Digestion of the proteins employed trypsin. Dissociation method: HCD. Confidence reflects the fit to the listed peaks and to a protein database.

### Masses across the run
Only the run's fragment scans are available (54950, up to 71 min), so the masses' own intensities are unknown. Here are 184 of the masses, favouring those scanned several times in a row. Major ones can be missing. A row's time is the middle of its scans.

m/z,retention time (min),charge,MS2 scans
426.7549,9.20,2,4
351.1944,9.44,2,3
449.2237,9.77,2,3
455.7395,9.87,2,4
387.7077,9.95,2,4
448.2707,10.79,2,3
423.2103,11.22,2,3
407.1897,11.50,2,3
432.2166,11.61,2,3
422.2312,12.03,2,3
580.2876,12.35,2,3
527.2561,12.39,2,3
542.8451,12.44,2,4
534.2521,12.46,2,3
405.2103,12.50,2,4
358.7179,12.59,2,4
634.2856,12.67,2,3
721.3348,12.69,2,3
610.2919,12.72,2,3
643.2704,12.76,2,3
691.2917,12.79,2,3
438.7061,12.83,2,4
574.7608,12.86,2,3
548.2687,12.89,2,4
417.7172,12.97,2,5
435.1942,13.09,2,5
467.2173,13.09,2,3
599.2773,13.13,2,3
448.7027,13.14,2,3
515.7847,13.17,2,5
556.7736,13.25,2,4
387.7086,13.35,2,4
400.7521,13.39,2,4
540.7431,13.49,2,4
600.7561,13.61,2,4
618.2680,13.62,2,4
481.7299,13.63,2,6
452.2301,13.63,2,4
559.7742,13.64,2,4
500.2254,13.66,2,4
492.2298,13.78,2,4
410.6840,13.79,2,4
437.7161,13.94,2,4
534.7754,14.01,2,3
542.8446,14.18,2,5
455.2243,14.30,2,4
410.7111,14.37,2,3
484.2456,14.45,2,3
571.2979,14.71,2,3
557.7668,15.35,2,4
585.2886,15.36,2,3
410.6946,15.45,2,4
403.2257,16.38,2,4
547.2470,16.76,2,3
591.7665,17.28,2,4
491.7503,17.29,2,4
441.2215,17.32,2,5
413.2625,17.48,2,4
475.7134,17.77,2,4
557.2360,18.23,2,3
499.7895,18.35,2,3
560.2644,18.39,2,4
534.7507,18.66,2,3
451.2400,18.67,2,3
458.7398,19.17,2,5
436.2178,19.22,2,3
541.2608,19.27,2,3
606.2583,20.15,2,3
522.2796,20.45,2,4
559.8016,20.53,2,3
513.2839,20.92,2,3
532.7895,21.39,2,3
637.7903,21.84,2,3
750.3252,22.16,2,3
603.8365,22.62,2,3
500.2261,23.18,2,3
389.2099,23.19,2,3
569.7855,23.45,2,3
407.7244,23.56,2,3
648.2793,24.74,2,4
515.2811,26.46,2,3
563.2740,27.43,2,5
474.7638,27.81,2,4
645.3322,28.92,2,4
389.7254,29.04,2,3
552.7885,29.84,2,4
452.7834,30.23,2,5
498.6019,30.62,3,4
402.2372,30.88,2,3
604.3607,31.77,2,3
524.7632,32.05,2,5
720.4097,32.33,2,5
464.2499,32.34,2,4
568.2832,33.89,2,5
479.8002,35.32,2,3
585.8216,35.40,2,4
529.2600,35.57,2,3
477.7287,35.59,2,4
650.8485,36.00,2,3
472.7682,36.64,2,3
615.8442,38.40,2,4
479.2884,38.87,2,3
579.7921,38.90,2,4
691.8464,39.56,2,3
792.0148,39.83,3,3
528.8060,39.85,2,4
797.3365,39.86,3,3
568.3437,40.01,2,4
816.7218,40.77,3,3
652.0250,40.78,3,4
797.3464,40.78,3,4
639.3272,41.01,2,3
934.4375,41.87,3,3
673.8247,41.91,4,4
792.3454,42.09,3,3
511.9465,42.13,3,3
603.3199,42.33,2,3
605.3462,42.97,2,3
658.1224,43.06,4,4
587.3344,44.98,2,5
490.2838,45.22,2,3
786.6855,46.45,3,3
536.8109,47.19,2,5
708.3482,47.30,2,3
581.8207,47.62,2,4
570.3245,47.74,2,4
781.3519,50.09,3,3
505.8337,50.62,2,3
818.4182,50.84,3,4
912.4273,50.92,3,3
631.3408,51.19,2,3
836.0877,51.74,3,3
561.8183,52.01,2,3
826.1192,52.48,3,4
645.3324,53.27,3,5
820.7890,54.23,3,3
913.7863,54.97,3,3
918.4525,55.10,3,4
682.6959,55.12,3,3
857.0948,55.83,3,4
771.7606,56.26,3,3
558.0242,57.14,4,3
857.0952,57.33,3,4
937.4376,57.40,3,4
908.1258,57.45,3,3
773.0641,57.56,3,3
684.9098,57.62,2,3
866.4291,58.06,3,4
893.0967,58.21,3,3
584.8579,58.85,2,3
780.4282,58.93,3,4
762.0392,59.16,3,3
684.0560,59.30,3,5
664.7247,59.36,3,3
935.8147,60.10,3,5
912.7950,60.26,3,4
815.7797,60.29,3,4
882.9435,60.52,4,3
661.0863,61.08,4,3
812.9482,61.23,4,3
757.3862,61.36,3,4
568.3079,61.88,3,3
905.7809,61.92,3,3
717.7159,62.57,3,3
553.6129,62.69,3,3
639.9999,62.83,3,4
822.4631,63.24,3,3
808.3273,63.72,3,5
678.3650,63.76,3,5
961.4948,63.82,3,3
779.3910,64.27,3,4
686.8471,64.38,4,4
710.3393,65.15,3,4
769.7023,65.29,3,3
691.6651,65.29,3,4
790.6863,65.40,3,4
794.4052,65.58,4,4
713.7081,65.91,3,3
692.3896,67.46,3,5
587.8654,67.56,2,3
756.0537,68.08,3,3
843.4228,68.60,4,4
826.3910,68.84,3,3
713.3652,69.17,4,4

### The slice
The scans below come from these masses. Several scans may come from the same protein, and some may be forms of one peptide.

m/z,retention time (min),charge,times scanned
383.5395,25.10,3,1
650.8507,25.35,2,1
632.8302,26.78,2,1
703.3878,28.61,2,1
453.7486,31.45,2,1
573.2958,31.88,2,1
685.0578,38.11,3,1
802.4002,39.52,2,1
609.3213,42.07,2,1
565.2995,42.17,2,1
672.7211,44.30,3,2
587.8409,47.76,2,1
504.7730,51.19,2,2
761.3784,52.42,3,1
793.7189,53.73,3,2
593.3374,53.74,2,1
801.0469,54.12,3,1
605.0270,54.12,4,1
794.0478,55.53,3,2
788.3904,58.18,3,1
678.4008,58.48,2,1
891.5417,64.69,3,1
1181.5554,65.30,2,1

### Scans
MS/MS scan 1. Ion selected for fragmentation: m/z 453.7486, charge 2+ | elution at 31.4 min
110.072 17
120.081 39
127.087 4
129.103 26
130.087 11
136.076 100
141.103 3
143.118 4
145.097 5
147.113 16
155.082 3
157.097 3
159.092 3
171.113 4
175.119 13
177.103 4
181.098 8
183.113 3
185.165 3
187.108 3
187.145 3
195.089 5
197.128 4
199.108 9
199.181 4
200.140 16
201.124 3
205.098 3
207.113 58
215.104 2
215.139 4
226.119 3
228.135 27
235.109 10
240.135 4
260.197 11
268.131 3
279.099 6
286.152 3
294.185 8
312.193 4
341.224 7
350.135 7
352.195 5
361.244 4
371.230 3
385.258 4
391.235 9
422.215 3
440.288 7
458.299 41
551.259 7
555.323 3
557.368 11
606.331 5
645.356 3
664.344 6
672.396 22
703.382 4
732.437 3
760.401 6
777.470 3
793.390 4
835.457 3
Peptide matches: {"AYDVPTLK": "very high"}
Assignments:
- 136.076: imm(Y)
- 207.113: a2
- 458.299: y4
- 129.103: y1-H2O
- 672.396: y6
- 147.113: y1
- 557.368: y5
- 260.197: y2
- 130.087: y1-NH3
- 235.109: b2
- 199.108: int(PT)
- 181.098: int(PT-H2O)
- 350.135: b3
- 440.288: y4-H2O
- 279.099: int(YD)
- 215.139: int(TL)
- 361.244: y3
- 171.113: int(PT-CO)
- 197.128: int(VP)
- 312.193: int(PTL)
- 187.108: int(DV-CO)
- 187.145: int(TL-CO)
- 835.457: y7
- 215.104: int(DV)

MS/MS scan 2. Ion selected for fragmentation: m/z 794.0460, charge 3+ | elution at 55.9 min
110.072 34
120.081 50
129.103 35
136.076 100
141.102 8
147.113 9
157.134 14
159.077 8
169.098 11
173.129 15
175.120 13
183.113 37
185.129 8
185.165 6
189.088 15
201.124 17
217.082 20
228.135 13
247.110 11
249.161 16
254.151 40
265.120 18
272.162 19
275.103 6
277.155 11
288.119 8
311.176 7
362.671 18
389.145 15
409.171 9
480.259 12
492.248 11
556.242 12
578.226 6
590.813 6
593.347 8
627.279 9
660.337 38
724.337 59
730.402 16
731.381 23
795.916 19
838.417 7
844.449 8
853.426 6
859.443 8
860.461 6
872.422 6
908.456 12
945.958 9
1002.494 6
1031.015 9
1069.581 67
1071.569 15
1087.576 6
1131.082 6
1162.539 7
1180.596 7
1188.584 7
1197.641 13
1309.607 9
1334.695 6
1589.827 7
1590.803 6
Peptide matches: {"Q[Deamidated]YNLDNKLDGFYIAPAFM[Oxidation]DK": "low", "QYNLDN[Deamidated]KLDGFYIAPAFM[Oxidation]DK": "very low", "QYN[Deamidated]LDNKLDGFYIAPAFM[Oxidation]DK": "very low"}
Assignments, taking the likeliest candidate:
- 136.076: imm(Y)
- 724.337: y6
- 120.081: imm(F)
- 660.337: y6-CH4SO
- 129.103: y1-H2O
- 362.671: y6++
- 265.120: a2
- 389.145: b3-H2O
- 908.456: y8
- 556.242: y4
- 492.248: y4-CH4SO
- 627.279: y5
- 1309.607: b11
- 147.113: y1
- 409.171: y3
- 1162.539: b10
- 578.226: int(PAFM[Oxidation]D)
- 275.103: b2-H2O

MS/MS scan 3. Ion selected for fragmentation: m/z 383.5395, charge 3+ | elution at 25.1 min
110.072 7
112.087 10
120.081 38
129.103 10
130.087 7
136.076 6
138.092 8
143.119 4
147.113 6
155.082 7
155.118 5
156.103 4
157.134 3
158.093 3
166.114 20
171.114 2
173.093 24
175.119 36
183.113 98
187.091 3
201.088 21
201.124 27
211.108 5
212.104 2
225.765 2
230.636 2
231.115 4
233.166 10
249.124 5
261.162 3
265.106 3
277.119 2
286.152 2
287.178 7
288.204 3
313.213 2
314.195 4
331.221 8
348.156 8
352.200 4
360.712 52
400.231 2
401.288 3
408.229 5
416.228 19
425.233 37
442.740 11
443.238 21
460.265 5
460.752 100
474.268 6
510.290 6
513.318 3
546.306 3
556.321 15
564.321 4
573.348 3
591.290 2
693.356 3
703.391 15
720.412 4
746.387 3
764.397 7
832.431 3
Peptide matches: {"EVAEFIERR": "very high"}
Assignments:
- 460.752: y7++
- 360.712: y5++
- 120.081: imm(F)
- 425.233: y6++
- 175.119: y1
- 201.124: a2
- 173.093: int(AE-CO)
- 443.238: y3-NH3
- 201.088: int(AE)
- 166.114: y2++
- 416.228: y6-H2O++
- 556.321: y4-NH3
- 703.391: y5-NH3
- 112.087: imm(R-NH3)
- 233.166: int(FI-CO)
- 331.221: y2
- 348.156: int(AEF)
- 287.178: y4++
- 510.290: y8++
- 249.124: int(EF-CO)
- 460.265: y3
- 211.108: b2-H2O
- 352.200: y5-NH3++
- 314.195: y2-NH3
- 143.119: int(VA-CO)
- 720.412: y5
- 546.306: int(FIER)
- 832.431: y6-NH3
- 158.093: y1-NH3
- 261.162: int(FI)
- 573.348: y4
- 230.636: y3++
- 313.213: y2-H2O
- 277.119: int(EF)
- 286.152: int(ER)
- 171.114: int(VA)

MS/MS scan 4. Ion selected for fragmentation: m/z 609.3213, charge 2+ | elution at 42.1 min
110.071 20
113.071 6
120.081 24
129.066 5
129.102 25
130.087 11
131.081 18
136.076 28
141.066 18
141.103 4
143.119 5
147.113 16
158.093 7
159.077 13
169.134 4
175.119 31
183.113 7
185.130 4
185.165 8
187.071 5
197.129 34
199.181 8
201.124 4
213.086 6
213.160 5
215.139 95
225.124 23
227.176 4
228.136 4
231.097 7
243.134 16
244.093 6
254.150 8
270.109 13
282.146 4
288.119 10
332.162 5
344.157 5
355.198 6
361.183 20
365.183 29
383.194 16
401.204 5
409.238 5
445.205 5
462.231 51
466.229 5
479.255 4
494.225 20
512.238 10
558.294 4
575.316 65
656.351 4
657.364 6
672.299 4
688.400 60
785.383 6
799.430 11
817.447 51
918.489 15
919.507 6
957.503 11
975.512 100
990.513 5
Peptide matches: {"ELGTELLTGER": "very high"}
Assignments:
- 975.512: y9
- 215.139: a2
- 575.316: y5
- 688.400: y6
- 817.447: y7
- 462.231: y4
- 175.119: y1
- 225.124: b2-H2O
- 361.183: y3
- 131.081: int(GT-CO)
- 141.066: int(GT-H2O)
- 383.194: b4-H2O
- 243.134: b2
- 918.489: y8
- 270.109: int(GTE-H2O)
- 159.077: int(GT)
- 799.430: y7-H2O
- 957.503: y9-H2O
- 288.119: int(GTE)
- 512.238: b5-H2O
- 199.181: int(LL-CO)
- 158.093: y1-NH3
- 231.097: int(TE)
- 213.086: int(TE-H2O)
- 445.205: y4-NH3
- 401.204: b4
- 187.071: int(GE)
- 344.157: y3-NH3
- 558.294: y5-NH3
- 479.255: y9-H2O++
- 282.146: b3-H2O
- 227.176: int(LL)

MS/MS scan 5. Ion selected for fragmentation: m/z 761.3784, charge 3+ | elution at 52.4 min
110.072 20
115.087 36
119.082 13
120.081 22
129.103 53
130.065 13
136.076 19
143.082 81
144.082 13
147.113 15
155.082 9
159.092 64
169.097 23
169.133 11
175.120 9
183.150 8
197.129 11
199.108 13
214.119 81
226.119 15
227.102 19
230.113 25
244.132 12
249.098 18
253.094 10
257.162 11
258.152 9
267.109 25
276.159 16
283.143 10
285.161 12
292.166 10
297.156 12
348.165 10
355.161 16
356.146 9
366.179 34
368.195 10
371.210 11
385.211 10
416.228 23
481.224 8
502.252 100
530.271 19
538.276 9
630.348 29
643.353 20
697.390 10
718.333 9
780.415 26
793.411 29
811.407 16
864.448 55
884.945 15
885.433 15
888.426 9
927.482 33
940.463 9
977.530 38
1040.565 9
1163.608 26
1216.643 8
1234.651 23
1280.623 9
Peptide matches: {"AAAATQFGSGWAWLAYKPEEK": "very high"}
Assignments:
- 502.252: y4
- 214.119: b3
- 143.082: b2
- 159.092: imm(W)
- 864.448: y7
- 129.103: y1-H2O
- 977.530: y8
- 115.087: a2
- 630.348: y5
- 793.411: y6
- 1163.608: y9
- 230.113: int(TQ)
- 1234.651: y10
- 120.081: imm(F)
- 227.102: int(PE)
- 136.076: imm(Y)
- 276.159: y2
- 811.407: y14++
- 147.113: y1
- 226.119: int(AAT-H2O)
- 884.945: y15++
- 199.108: int(PE-CO)
- 244.132: int(AAT)
- 371.210: int(AWL)
- 292.166: int(YK)
- 368.195: b5-H2O
- 940.463: y16-NH3++
- 356.146: int(PEE)
- 1216.643: y10-H2O

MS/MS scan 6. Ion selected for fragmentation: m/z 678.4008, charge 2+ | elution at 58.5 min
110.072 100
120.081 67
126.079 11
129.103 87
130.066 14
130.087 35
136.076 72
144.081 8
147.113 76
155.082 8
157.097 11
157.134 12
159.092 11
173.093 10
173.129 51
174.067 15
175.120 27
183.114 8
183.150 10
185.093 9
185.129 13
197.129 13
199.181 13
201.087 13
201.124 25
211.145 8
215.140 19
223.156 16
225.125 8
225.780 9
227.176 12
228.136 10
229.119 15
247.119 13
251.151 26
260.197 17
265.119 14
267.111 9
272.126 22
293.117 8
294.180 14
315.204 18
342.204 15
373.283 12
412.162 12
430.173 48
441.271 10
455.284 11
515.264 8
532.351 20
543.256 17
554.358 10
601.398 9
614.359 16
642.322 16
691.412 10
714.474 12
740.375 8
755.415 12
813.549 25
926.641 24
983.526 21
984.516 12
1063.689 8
Peptide matches: {"YEHLVLLDLLK": "low", "YEHIVLLDLLK": "low"}
Assignments, taking the likeliest candidate:
- 110.072: imm(H)
- 129.103: y1-H2O
- 147.113: y1
- 136.076: imm(Y)
- 430.173: b3
- 130.087: y1-NH3
- 251.151: int(HL)
- 813.549: y7
- 201.124: int(LD-CO)
- 926.641: y8
- 983.526: b8
- 532.351: y9++
- 260.197: y2
- 543.256: b4
- 642.322: b5
- 223.156: int(HL-CO)
- 342.204: int(LLD)
- 229.119: int(LD)
- 265.119: a2
- 199.181: int(LL-CO)
- 227.176: int(LL)
- 755.415: b6
- 412.162: b3-H2O
- 714.474: y6
- 373.283: y3
- 441.271: int(VLLD)
- 267.111: int(EH)
- 601.398: y5
- 515.264: a4
- 1063.689: y9
- 293.117: b2

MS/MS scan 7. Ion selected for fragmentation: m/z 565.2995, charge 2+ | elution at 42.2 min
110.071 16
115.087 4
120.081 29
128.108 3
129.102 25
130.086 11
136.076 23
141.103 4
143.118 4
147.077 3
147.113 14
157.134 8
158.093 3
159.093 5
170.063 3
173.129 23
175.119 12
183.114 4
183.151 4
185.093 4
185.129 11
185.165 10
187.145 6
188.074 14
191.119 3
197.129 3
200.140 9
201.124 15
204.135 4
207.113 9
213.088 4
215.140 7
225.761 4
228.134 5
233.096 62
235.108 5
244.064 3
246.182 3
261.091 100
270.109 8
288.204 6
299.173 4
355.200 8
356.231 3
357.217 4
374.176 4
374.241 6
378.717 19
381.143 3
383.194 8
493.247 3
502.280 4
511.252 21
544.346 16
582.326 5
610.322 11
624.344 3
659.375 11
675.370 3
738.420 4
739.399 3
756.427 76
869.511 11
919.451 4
Peptide matches: {"MEIPDGLQVK": "very high"}
Assignments:
- 261.091: b2
- 756.427: y7
- 233.096: a2
- 129.102: y1-H2O
- 511.252: int(PDGLQ)
- 378.717: y7++
- 544.346: y5
- 147.113: y1
- 659.375: y6
- 869.511: y8
- 610.322: int(PDGLQV)
- 130.086: y1-NH3
- 200.140: int(QV-CO)
- 383.194: int(IPDG)
- 270.109: int(PDG)
- 374.241: y3
- 228.134: int(QV)
- 374.176: b3
- 357.217: y3-NH3
- 299.173: int(GLQ)
- 213.088: int(PD)
- 185.093: int(PD-CO)
- 738.420: y7-H2O
- 356.231: y3-H2O
- 246.182: y2
- 739.399: y7-NH3

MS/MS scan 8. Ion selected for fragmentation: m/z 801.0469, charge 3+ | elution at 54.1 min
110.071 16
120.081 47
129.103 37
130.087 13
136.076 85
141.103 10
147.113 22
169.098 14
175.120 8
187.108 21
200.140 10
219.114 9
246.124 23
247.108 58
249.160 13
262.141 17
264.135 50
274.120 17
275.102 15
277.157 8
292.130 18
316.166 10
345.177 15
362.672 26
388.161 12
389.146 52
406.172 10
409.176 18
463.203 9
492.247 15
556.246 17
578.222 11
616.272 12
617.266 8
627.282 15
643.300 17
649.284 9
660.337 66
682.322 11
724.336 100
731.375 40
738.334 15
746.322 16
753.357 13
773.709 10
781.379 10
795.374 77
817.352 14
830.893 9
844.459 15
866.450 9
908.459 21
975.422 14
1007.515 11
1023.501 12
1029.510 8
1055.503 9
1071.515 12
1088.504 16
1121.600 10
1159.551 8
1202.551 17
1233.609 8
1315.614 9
Peptide matches: {"QYNLDNKLDGFYIAPAFM[Oxidation]DK plus a sodium ion in place of a proton (+21.982 Da), site not determined": "high"}
Assignments:
- 724.336: y6
- 136.076: imm(Y)
- 795.374: y7
- 660.337: y6-CH4SO
- 389.146: b3-NH3
- 264.135: a2
- 120.081: imm(F)
- 731.375: y7-CH4SO
- 129.103: y1-H2O
- 362.672: y6++
- 147.113: y1
- 908.459: y8
- 292.130: b2
- 409.176: y3
- 274.120: b2-H2O
- 262.141: y2
- 556.246: y4
- 275.102: b2-NH3
- 492.247: y4-CH4SO
- 627.282: y5
- 844.459: y8-CH4SO
- 345.177: y3-CH4SO
- 738.334: b12-H2O++
- 169.098: int(AP)
- 130.087: y1-NH3
- 249.160: int(YI-CO)
- 1023.501: y18-CH4SO++
- 616.272: b5-H2O
- 1071.515: y9
- 388.161: b3-H2O
- 141.103: int(AP-CO)
- 406.172: b3
- 316.166: int(PAF)
- 830.893: b14-NH3++
- 219.114: int(AF)
- 1055.503: y18++
- 463.203: int(PAFM[Oxidation])
- 277.157: int(YI)

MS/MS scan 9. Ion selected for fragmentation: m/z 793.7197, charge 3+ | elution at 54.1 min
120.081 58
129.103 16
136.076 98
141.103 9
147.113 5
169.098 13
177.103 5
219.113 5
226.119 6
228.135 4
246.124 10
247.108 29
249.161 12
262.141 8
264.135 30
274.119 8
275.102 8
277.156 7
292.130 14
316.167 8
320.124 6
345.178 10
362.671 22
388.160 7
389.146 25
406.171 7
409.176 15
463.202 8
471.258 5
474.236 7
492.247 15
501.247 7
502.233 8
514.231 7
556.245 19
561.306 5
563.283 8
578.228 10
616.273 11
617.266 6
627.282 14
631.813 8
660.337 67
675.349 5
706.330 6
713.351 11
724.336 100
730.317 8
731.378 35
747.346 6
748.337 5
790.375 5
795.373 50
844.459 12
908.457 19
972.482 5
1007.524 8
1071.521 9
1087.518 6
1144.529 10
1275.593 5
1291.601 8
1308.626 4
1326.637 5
Compared with scan 8, the neutral mass is about 21.98 Da lighter. The peaks in common include scan 8's y3, y4, y5, y6, y6++, y7, y8 and y9.
Peptide matches: {"QYNLDNKLDGFYIAPAFM[Oxidation]DK": "very high"}
Assignments:
- 724.336: y6
- 136.076: imm(Y)
- 660.337: y6-CH4SO
- 120.081: imm(F)
- 795.373: y7
- 731.378: y7-CH4SO
- 264.135: a2
- 389.146: b3-NH3
- 362.671: y6++
- 908.457: y8
- 556.245: y4
- 129.103: y1-H2O
- 409.176: y3
- 492.247: y4-CH4SO
- 292.130: b2
- 627.282: y5
- 169.098: int(AP)
- 844.459: y8-CH4SO
- 249.161: int(YI-CO)
- 616.273: b5-H2O
- 1144.529: b10-NH3
- 578.228: int(PAFM[Oxidation]D)
- 345.178: y3-CH4SO
- 1071.521: y9
- 141.103: int(AP-CO)
- 274.119: b2-H2O
- 275.102: b2-NH3
- 1007.524: y9-CH4SO
- 316.167: int(PAF)
- 463.202: int(PAFM[Oxidation])
- 502.233: b4-NH3
- 1291.601: b11-NH3
- 730.317: b6-H2O
- 563.283: y5-CH4SO
- 262.141: y2
- 388.160: b3-H2O
- 406.171: b3
- 277.156: int(YI)
- 501.247: b4-H2O
- 706.330: y6-H2O
- 320.124: int(DGF)
- 1087.518: b9-NH3
- 147.113: y1
- 471.258: int(LDNK)
- 972.482: b8-NH3
- 219.113: int(AF)
- 1326.637: y12-CH4SO
- 228.135: int(NL)
- 1308.626: b11

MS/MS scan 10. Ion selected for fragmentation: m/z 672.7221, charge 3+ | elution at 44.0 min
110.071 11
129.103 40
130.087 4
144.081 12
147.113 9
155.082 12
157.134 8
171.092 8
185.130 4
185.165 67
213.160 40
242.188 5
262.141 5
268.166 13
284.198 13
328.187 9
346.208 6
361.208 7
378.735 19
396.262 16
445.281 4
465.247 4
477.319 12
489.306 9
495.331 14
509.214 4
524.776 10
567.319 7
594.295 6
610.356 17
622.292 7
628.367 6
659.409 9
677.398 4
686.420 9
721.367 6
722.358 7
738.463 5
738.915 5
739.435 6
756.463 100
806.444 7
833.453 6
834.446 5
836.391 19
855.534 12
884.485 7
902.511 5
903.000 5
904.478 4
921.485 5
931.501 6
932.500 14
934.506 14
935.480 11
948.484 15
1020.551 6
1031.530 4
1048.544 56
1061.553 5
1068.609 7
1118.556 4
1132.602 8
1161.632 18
Peptide matches: {"IVDVLHEQNIVPGIKVDK": "very high"}
Assignments:
- 756.463: y7
- 185.165: a2
- 1048.544: b9
- 213.160: b2
- 129.103: y1-H2O
- 378.735: y7++
- 1161.632: b10
- 610.356: int(PGIKVD)
- 396.262: int(PGIK)
- 495.331: int(PGIKV)
- 934.506: b8
- 268.166: int(PGI)
- 855.534: y8
- 155.082: int(PG)
- 110.071: imm(H)
- 524.776: b9++
- 659.409: y6
- 147.113: y1
- 489.306: y4
- 328.187: b3
- 806.444: b7
- 361.208: y3
- 1020.551: a9
- 739.435: y7-NH3
- 242.188: int(IK)
- 902.511: y16++
- 262.141: y2
- 738.915: y13++
- 677.398: b6
- 130.087: y1-NH3
- 509.214: int(HEQN)
- 1031.530: b9-NH3
- 465.247: int(DVLH)

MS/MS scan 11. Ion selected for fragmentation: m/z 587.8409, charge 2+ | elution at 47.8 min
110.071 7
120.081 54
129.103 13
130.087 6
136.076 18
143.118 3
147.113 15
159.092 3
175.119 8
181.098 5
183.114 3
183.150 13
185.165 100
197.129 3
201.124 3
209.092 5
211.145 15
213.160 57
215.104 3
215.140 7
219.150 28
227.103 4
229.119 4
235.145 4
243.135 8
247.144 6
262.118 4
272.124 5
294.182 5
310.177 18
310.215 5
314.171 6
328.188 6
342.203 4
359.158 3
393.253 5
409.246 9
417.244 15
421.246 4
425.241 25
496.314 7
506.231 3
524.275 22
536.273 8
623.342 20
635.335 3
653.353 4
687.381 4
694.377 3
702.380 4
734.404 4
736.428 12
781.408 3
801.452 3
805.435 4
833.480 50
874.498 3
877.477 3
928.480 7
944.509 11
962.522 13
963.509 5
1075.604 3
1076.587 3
Peptide matches: {"VLEPLVDVYK": "very high"}
Assignments:
- 185.165: a2
- 213.160: b2
- 833.480: y7
- 425.241: int(PLVD)
- 524.275: y4
- 623.342: y5
- 136.076: imm(Y)
- 310.177: y2
- 417.244: y7++
- 147.113: y1
- 211.145: int(PL)
- 129.103: y1-H2O
- 183.150: int(PL-CO)
- 962.522: y8
- 736.428: y6
- 944.509: y8-H2O
- 409.246: y3
- 243.135: int(LE)
- 215.140: int(LE-CO)
- 328.188: int(LVD)
- 130.087: y1-NH3
- 314.171: int(VDV)
- 310.215: int(PLV)
- 209.092: int(EP-H2O)
- 421.246: b4-H2O
- 342.203: b3
- 227.103: int(EP)
- 1075.604: y9
- 215.104: int(VD)

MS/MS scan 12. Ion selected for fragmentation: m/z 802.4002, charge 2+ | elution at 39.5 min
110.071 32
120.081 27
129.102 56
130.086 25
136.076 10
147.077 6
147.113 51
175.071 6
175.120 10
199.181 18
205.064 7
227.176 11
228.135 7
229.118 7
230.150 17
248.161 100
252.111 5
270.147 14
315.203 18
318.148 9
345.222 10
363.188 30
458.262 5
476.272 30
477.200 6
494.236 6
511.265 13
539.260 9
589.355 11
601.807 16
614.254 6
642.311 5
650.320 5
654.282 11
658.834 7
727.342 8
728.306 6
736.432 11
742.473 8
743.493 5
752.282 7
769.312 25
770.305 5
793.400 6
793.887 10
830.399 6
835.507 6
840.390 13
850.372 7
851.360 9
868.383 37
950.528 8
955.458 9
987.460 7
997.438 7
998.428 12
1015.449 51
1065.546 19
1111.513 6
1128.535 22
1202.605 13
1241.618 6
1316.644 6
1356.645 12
Peptide matches: {"SSLNHDDVFILDTK": "very high"}
Assignments:
- 248.161: y2
- 129.102: y1-H2O
- 147.113: y1
- 1015.449: b9
- 868.383: b8
- 110.071: imm(H)
- 476.272: y4
- 363.188: y3
- 120.081: imm(F)
- 130.086: y1-NH3
- 769.312: b7
- 1128.535: b10
- 1065.546: y9
- 199.181: int(IL-CO)
- 230.150: y2-H2O
- 601.807: y10++
- 270.147: b3-H2O
- 511.265: a5
- 1202.605: y10
- 840.390: a8
- 998.428: b9-NH3
- 1356.645: b12
- 736.432: y6
- 589.355: y5
- 654.282: b6
- 227.176: int(IL)
- 793.887: p-NH3++
- 851.360: b8-NH3
- 539.260: b5
- 950.528: y8
- 997.438: b9-H2O
- 229.118: int(LD)
- 228.135: int(LN)
- 850.372: b8-H2O
- 658.834: y11++
- 987.460: a9
- 752.282: b7-NH3
- 793.400: p-H2O++
- 477.200: int(DDVF)
- 147.077: a2
- 1111.513: b10-NH3
- 1241.618: b11
- 1316.644: y11
- 175.071: b2
- 650.320: y11-NH3++
- 252.111: int(NH)
- 458.262: y4-H2O

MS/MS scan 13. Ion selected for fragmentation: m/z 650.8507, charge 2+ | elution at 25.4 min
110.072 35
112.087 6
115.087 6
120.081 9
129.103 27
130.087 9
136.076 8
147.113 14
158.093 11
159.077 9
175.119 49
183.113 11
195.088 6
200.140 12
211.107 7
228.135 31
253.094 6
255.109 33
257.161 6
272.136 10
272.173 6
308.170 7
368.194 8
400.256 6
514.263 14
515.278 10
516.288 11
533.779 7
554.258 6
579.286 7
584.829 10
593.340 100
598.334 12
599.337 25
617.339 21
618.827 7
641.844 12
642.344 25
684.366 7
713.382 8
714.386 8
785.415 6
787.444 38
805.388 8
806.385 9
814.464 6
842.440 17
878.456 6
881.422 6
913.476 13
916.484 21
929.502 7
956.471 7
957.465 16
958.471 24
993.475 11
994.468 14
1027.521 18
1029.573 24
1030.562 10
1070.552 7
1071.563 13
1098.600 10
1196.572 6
Peptide matches: {"DRLEGITGANVR": "very high"}
Assignments:
- 593.340: y11++
- 175.119: y1
- 787.444: y8
- 255.109: b2-NH3
- 642.344: p-NH3++
- 1029.573: y10
- 916.484: y9
- 617.339: y6
- 1027.521: b10
- 842.440: b8
- 514.263: b4
- 913.476: b9
- 641.844: p-H2O++
- 516.288: y5
- 158.093: y1-NH3
- 584.829: y11-NH3++
- 272.136: b2
- 159.077: int(TG)
- 368.194: b3-NH3
- 684.366: b6
- 785.415: b7
- 257.161: y2-NH3
- 554.258: b5-NH3
- 112.087: imm(R-NH3)

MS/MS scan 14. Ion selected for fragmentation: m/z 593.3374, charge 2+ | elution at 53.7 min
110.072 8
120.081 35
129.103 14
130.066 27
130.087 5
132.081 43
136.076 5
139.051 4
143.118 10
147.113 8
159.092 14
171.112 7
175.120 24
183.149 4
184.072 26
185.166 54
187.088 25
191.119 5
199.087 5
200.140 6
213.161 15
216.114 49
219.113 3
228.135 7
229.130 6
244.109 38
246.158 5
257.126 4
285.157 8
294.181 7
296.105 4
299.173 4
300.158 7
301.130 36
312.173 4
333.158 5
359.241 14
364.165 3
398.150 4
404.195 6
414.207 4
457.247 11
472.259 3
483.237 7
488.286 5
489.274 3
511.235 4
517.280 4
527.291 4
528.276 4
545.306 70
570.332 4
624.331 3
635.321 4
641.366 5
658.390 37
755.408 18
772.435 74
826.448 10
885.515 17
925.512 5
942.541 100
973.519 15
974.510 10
Peptide matches: {"LVFANALYFK": "very high"}
Assignments:
- 545.306: b5
- 185.166: a2
- 120.081: imm(F)
- 755.408: y6
- 213.161: b2
- 973.519: y8
- 129.103: y1-H2O
- 457.247: y3
- 826.448: y7
- 147.113: y1
- 294.181: y2
- 404.195: int(FANA)
- 130.087: y1-NH3
- 641.366: y5
- 136.076: imm(Y)
- 333.158: int(FAN)
- 299.173: int(NAL)
- 570.332: y4
- 257.126: int(ANA)
Probably mixed in: GWGLNLGELAR/2 at m/z 593.32, with y1 175.120, b2 244.109, y2 246.158, b3 301.130, y3 359.241, y4 488.286, y6 658.390, y7 772.435, y8 885.515, y9 942.541

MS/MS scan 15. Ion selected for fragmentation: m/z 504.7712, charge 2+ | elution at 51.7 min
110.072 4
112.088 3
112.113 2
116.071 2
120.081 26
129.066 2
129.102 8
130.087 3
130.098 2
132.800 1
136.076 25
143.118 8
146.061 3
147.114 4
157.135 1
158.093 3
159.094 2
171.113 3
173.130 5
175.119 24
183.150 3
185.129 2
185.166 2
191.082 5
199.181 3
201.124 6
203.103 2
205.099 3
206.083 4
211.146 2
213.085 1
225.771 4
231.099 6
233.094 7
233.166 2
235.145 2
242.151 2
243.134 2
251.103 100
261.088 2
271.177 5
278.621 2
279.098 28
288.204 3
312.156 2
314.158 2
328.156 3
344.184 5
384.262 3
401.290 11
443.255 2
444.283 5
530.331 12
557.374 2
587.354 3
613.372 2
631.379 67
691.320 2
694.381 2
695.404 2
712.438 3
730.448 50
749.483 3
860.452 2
Peptide matches: {"YDVTELIR": "high"}
Assignments:
- 251.103: a2
- 631.379: y5
- 730.448: y6
- 279.098: b2
- 136.076: imm(Y)
- 175.119: y1
- 530.331: y4
- 401.290: y3
- 201.124: int(VT)
- 231.099: int(TE)
- 344.184: int(TEL)
- 173.130: int(VT-CO)
- 271.177: y2-NH3
- 384.262: y3-NH3
- 288.204: y2
- 712.438: y6-H2O
- 112.088: imm(R-NH3)
- 158.093: y1-NH3
- 261.088: b2-H2O
- 243.134: int(EL)
- 203.103: int(TE-CO)
- 613.372: y5-H2O
- 213.085: int(TE-H2O)

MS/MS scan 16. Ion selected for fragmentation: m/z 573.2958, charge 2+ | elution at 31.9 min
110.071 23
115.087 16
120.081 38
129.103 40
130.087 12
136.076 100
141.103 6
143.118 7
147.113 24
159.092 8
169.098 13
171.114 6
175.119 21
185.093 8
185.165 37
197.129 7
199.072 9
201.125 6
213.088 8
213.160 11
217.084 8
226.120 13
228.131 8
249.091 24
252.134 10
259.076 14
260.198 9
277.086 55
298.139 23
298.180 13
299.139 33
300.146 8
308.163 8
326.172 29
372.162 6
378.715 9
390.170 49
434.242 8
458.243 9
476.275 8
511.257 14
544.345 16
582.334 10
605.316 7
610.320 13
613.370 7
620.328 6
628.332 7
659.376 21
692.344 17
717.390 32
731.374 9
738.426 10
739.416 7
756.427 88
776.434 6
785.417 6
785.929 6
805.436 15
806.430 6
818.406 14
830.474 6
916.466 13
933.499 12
Against scan 7, this peptide measures about 15.99 Da heavier. Recurring here: that scan's y1, y5, y6, y7 and y7++. Moved by the same mass: scan 7's b2 to 277.086, b3 to 390.170.
Peptide matches: {"M[Oxidation]EIPDGLQVK": "very high"}
Assignments:
- 756.427: y7
- 277.086: b2
- 390.170: b3
- 129.103: y1-H2O
- 326.172: b3-CH4SO
- 147.113: y1
- 249.091: a2
- 659.376: y6
- 544.345: y5
- 259.076: b2-H2O
- 610.320: int(PDGLQV)
- 130.087: y1-NH3
- 378.715: y7++
- 213.088: b2-CH4SO
- 372.162: b3-H2O

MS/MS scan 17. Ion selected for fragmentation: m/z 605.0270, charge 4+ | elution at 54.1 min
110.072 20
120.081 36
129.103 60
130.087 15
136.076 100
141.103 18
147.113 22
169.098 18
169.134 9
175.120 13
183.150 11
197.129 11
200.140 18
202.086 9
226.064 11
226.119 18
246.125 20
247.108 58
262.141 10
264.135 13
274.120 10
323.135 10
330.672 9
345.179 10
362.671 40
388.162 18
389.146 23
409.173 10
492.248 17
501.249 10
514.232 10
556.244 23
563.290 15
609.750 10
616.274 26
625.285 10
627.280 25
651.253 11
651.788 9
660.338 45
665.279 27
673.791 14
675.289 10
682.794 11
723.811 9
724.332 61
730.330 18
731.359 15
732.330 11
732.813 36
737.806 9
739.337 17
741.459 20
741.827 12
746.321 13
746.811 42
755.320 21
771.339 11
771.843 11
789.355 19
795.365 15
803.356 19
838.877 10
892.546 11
Relative to scan 9, the neutral mass is about 37.94 Da heavier. Recurring here: that scan's y1, y2, y3, y4, y5, y6, y6++ and y7.
Peptide matches: {"QYNLDNKLDGFYIAPAFM[Oxidation]DK with a potassium ion in place of a proton (+37.956 Da); the site is not settled": "high"}
Assignments:
- 136.076: imm(Y)
- 724.332: y6
- 129.103: y1-H2O
- 660.338: y6-CH4SO
- 746.811: b12-NH3++
- 362.671: y6++
- 120.081: imm(F)
- 665.279: b11-NH3++
- 616.274: b5-H2O
- 627.280: y5
- 389.146: b3-NH3
- 556.244: y4
- 147.113: y1
- 755.320: b12++
- 803.356: b13-NH3++
- 141.103: int(AP-CO)
- 388.162: b3-H2O
- 169.098: int(AP)
- 492.248: y4-CH4SO
- 739.337: y13-CH4SO++
- 795.365: y7
- 130.087: y1-NH3
- 673.791: b11++
- 746.321: b12-H2O++
- 264.135: a2
- 771.843: y13++ isotope
- 771.339: y13++
- 409.173: y3
- 501.249: b4-H2O
- 274.120: b2-H2O
- 838.877: b14-NH3++
- 345.179: y3-CH4SO
- 262.141: y2
- 330.672: y6-CH4SO++

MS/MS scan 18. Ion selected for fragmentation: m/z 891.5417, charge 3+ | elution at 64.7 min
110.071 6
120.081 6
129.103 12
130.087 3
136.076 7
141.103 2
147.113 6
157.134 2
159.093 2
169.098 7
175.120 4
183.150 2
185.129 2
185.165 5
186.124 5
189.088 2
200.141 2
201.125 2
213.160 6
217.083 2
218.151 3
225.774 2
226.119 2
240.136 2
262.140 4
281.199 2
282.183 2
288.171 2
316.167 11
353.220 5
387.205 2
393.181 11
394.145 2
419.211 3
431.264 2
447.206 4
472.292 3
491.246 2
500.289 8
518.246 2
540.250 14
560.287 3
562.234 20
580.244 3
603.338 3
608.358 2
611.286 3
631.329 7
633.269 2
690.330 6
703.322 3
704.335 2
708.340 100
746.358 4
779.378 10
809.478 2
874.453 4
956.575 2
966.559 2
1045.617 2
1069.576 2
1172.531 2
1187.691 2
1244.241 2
Peptide matches: {"GKLNGIALRVPTPNVSVVDLVVNVAK": "high"}
Assignments:
- 129.103: y1-H2O
- 169.098: b2-NH3
- 147.113: y1
- 186.124: b2
- 218.151: y2
- 130.087: y1-NH3
- 282.183: b3-NH3
- 956.575: y9
- 1187.691: y23++
- 1045.617: y20++
- 1244.241: y24++
- 141.103: b3-H2O++
- 281.199: b3-H2O
- 201.125: y2-NH3
- 809.478: b16++
- 200.141: y2-H2O
- 431.264: y4

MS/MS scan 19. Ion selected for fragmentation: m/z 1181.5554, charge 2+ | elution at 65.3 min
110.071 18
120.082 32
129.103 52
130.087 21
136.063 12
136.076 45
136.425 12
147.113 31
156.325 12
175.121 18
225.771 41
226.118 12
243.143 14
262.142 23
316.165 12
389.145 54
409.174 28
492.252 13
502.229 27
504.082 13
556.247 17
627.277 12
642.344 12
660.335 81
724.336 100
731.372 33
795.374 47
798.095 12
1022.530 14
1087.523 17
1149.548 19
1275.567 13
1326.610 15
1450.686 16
Against scan 9, the neutral mass is about 17.04 Da lighter. The peaks in common include that scan's y1, y2, y3, y4, y5, y6 and y7.
Peptide matches: {"[Gln->pyro-Glu]-QYNLDNKLDGFYIAPAFM[Oxidation]DK": "very high"}
Assignments:
- 724.336: y6
- 660.335: y6-CH4SO
- 389.145: b3
- 129.103: y1-H2O
- 795.374: y7
- 136.076: imm(Y)
- 731.372: y7-CH4SO
- 120.082: imm(F)
- 147.113: y1
- 409.174: y3
- 502.229: b4
- 262.142: y2
- 130.087: y1-NH3
- 556.247: y4
- 1087.523: b9
- 316.165: int(PAF)
- 627.277: y5

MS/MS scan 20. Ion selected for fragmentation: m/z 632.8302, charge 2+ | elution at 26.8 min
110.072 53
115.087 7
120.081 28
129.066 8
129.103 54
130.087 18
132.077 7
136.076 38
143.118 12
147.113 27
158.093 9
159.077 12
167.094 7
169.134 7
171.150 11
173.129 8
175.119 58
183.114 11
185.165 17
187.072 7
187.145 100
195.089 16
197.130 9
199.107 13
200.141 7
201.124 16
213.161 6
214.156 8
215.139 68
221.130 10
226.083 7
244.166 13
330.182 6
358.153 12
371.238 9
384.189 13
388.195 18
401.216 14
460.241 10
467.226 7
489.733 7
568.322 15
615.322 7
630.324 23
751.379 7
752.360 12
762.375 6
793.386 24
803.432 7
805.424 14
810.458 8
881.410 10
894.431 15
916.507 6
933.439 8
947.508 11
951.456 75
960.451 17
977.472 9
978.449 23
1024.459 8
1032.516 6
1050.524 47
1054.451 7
Peptide matches: {"TLVGTYTQPER": "very high"}
Assignments:
- 187.145: a2
- 951.456: y8
- 215.139: b2
- 175.119: y1
- 1050.524: y9
- 136.076: imm(Y)
- 793.386: y6
- 630.324: y5
- 388.195: y6-H2O++
- 185.165: int(LV-CO)
- 894.431: y7
- 401.216: y3
- 384.189: y3-NH3
- 159.077: int(GT)
- 197.130: b2-H2O
- 158.093: y1-NH3
- 933.439: y8-H2O
- 467.226: y8-H2O++
- 1032.516: y9-H2O
- 213.161: int(LV)

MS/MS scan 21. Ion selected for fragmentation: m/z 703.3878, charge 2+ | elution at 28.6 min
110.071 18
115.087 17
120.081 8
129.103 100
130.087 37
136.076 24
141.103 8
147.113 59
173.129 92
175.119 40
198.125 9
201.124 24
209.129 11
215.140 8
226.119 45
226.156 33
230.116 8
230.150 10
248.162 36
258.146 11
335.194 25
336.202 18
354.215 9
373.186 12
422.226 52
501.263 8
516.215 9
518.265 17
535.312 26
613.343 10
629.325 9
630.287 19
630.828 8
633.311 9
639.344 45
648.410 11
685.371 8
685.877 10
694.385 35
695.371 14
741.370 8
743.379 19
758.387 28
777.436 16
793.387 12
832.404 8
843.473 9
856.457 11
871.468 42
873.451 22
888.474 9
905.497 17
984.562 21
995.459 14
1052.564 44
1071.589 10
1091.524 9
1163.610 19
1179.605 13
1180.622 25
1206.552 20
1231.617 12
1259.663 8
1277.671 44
Peptide matches: {"KPQFQEIISSTK": "very high"}
Assignments:
- 129.103: y1-H2O
- 173.129: int(IS-CO)
- 147.113: y1
- 422.226: y4
- 639.344: y11++
- 226.119: int(PQ)
- 1277.671: y11
- 1052.564: y9
- 871.468: b7
- 130.087: y1-NH3
- 248.162: y2
- 694.385: p-H2O++
- 226.156: b2
- 758.387: b6
- 535.312: y5
- 1180.622: y10
- 335.194: y3
- 201.124: int(IS)
- 984.562: b8
- 1163.610: y10-NH3
- 630.287: int(PQFQE)
- 743.379: int(PQFQEI)
- 336.202: b3-H2O
- 905.497: y8
- 518.265: y9-NH3++
- 777.436: y7
- 373.186: int(PQF)
- 209.129: b2-NH3
- 1071.589: b9
- 230.150: y2-H2O
- 354.215: b3
- 888.474: y8-NH3
- 198.125: int(PQ-CO)
- 843.473: a7
- 741.370: b6-NH3
- 630.828: y11-NH3++
- 1259.663: b11
- 120.081: imm(F)

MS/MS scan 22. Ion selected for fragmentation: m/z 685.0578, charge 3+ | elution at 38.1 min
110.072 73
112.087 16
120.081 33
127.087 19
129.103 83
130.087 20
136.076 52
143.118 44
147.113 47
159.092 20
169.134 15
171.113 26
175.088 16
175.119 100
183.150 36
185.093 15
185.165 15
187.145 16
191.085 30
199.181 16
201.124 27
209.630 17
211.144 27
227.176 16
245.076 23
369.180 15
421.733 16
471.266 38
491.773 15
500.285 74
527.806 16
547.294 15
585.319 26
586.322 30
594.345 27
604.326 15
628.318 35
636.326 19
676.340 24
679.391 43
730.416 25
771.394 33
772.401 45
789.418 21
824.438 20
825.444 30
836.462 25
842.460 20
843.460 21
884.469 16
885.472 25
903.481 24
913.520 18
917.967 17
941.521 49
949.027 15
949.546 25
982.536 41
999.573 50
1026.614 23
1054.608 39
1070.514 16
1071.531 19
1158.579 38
Peptide matches: {"KPRPDFTVLPIIEESRR": "very high"}
Assignments:
- 175.119: y1
- 500.285: y8++
- 999.573: y8
- 941.521: b8
- 772.401: y6-NH3
- 679.391: p-NH3+++
- 982.536: y8-NH3
- 1054.608: b9
- 471.266: b8++
- 183.150: int(LP-CO)
- 120.081: imm(F)
- 201.124: int(TV)
- 594.345: b5
- 211.144: int(LP)
- 836.462: y14++
- 730.416: y12++
- 885.472: y7-NH3
- 676.340: y5
- 1026.614: a9
- 789.418: y6
- 843.460: b7 isotope
- 824.438: b7-H2O
- 842.460: b7
- 209.630: y3++
- 199.181: int(II-CO)
- 112.087: imm(R-NH3)
- 527.806: b9++
- 227.176: int(II)
- 421.733: b7++
- 491.773: y8-NH3++
- 547.294: y4

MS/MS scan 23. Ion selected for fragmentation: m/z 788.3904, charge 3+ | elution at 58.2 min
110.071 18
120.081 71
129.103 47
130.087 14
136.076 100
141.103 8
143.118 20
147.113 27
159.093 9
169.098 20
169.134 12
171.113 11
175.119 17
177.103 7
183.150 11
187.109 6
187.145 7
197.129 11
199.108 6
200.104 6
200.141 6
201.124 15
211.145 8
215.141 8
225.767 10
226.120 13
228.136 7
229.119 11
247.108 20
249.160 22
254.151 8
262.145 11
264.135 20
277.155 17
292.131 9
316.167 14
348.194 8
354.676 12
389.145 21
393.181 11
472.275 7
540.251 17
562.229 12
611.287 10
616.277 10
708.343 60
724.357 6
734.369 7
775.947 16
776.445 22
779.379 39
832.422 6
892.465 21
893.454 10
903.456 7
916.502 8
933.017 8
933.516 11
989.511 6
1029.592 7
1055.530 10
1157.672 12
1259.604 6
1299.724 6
Against scan 9, the neutral mass is about 15.99 Da lighter. Recurring here: that scan's b2, y1 and y2. Moved by the same mass, divided by the ion's charge: that scan's y3 to 393.181, y4 to 540.251, y5 to 611.287, y6 to 708.343, y6++ to 354.676.
Peptide matches: {"QYNLDNKLDGFYIAPAFMDK": "high"}
Assignments:
- 136.076: imm(Y)
- 120.081: imm(F)
- 708.343: y6
- 129.103: y1-H2O
- 779.379: y7
- 147.113: y1
- 249.160: int(YI-CO)
- 389.145: b3-NH3
- 892.465: y8
- 169.098: int(AP)
- 264.135: a2
- 540.251: y4
- 277.155: int(YI)
- 201.124: int(LD-CO)
- 316.167: int(PAF)
- 130.087: y1-NH3
- 354.676: y6++
- 393.181: y3
- 229.119: int(LD)
- 262.145: y2
- 616.277: b5-H2O
- 611.287: y5
- 1055.530: y9
- 292.131: b2
- 348.194: int(YIA)
- 141.103: int(AP-CO)
- 903.456: b16-H2O++
- 228.136: int(NL)
- 1259.604: y11
- 989.511: b8
- 200.141: int(NL-CO)

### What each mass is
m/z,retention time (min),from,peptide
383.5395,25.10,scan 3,EVAEFIERR
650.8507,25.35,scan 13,DRLEGITGANVR
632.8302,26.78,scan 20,TLVGTYTQPER
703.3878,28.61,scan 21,KPQFQEIISSTK
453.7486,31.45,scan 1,AYDVPTLK
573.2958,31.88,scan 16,M[Oxidation]EIPDGLQVK
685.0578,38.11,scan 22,KPRPDFTVLPIIEESRR
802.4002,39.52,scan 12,SSLNHDDVFILDTK
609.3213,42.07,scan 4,ELGTELLTGER
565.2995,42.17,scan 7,MEIPDGLQVK
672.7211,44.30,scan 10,IVDVLHEQNIVPGIKVDK
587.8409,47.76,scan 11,VLEPLVDVYK
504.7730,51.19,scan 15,YDVTELIR
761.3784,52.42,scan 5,AAAATQFGSGWAWLAYKPEEK
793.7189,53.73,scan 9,QYNLDNKLDGFYIAPAFM[Oxidation]DK
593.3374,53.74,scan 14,LVFANALYFK
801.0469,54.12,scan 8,QYNLDNKLDGFYIAPAFM[Oxidation]DK with a sodium ion in place of a proton (+21.982 Da); the site is not settled
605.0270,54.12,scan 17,QYNLDNKLDGFYIAPAFM[Oxidation]DK with a potassium ion in place of a proton (+37.956 Da); the site is not settled
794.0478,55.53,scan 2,Q[Deamidated]YNLDNKLDGFYIAPAFM[Oxidation]DK (site uncertain)
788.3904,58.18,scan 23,QYNLDNKLDGFYIAPAFMDK
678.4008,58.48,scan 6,YEHLVLLDLLK (I or L uncertain)
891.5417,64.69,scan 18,GKLNGIALRVPTPNVSVVDLVVNVAK
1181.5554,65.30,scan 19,[Gln->pyro-Glu]-QYNLDNKLDGFYIAPAFM[Oxidation]DK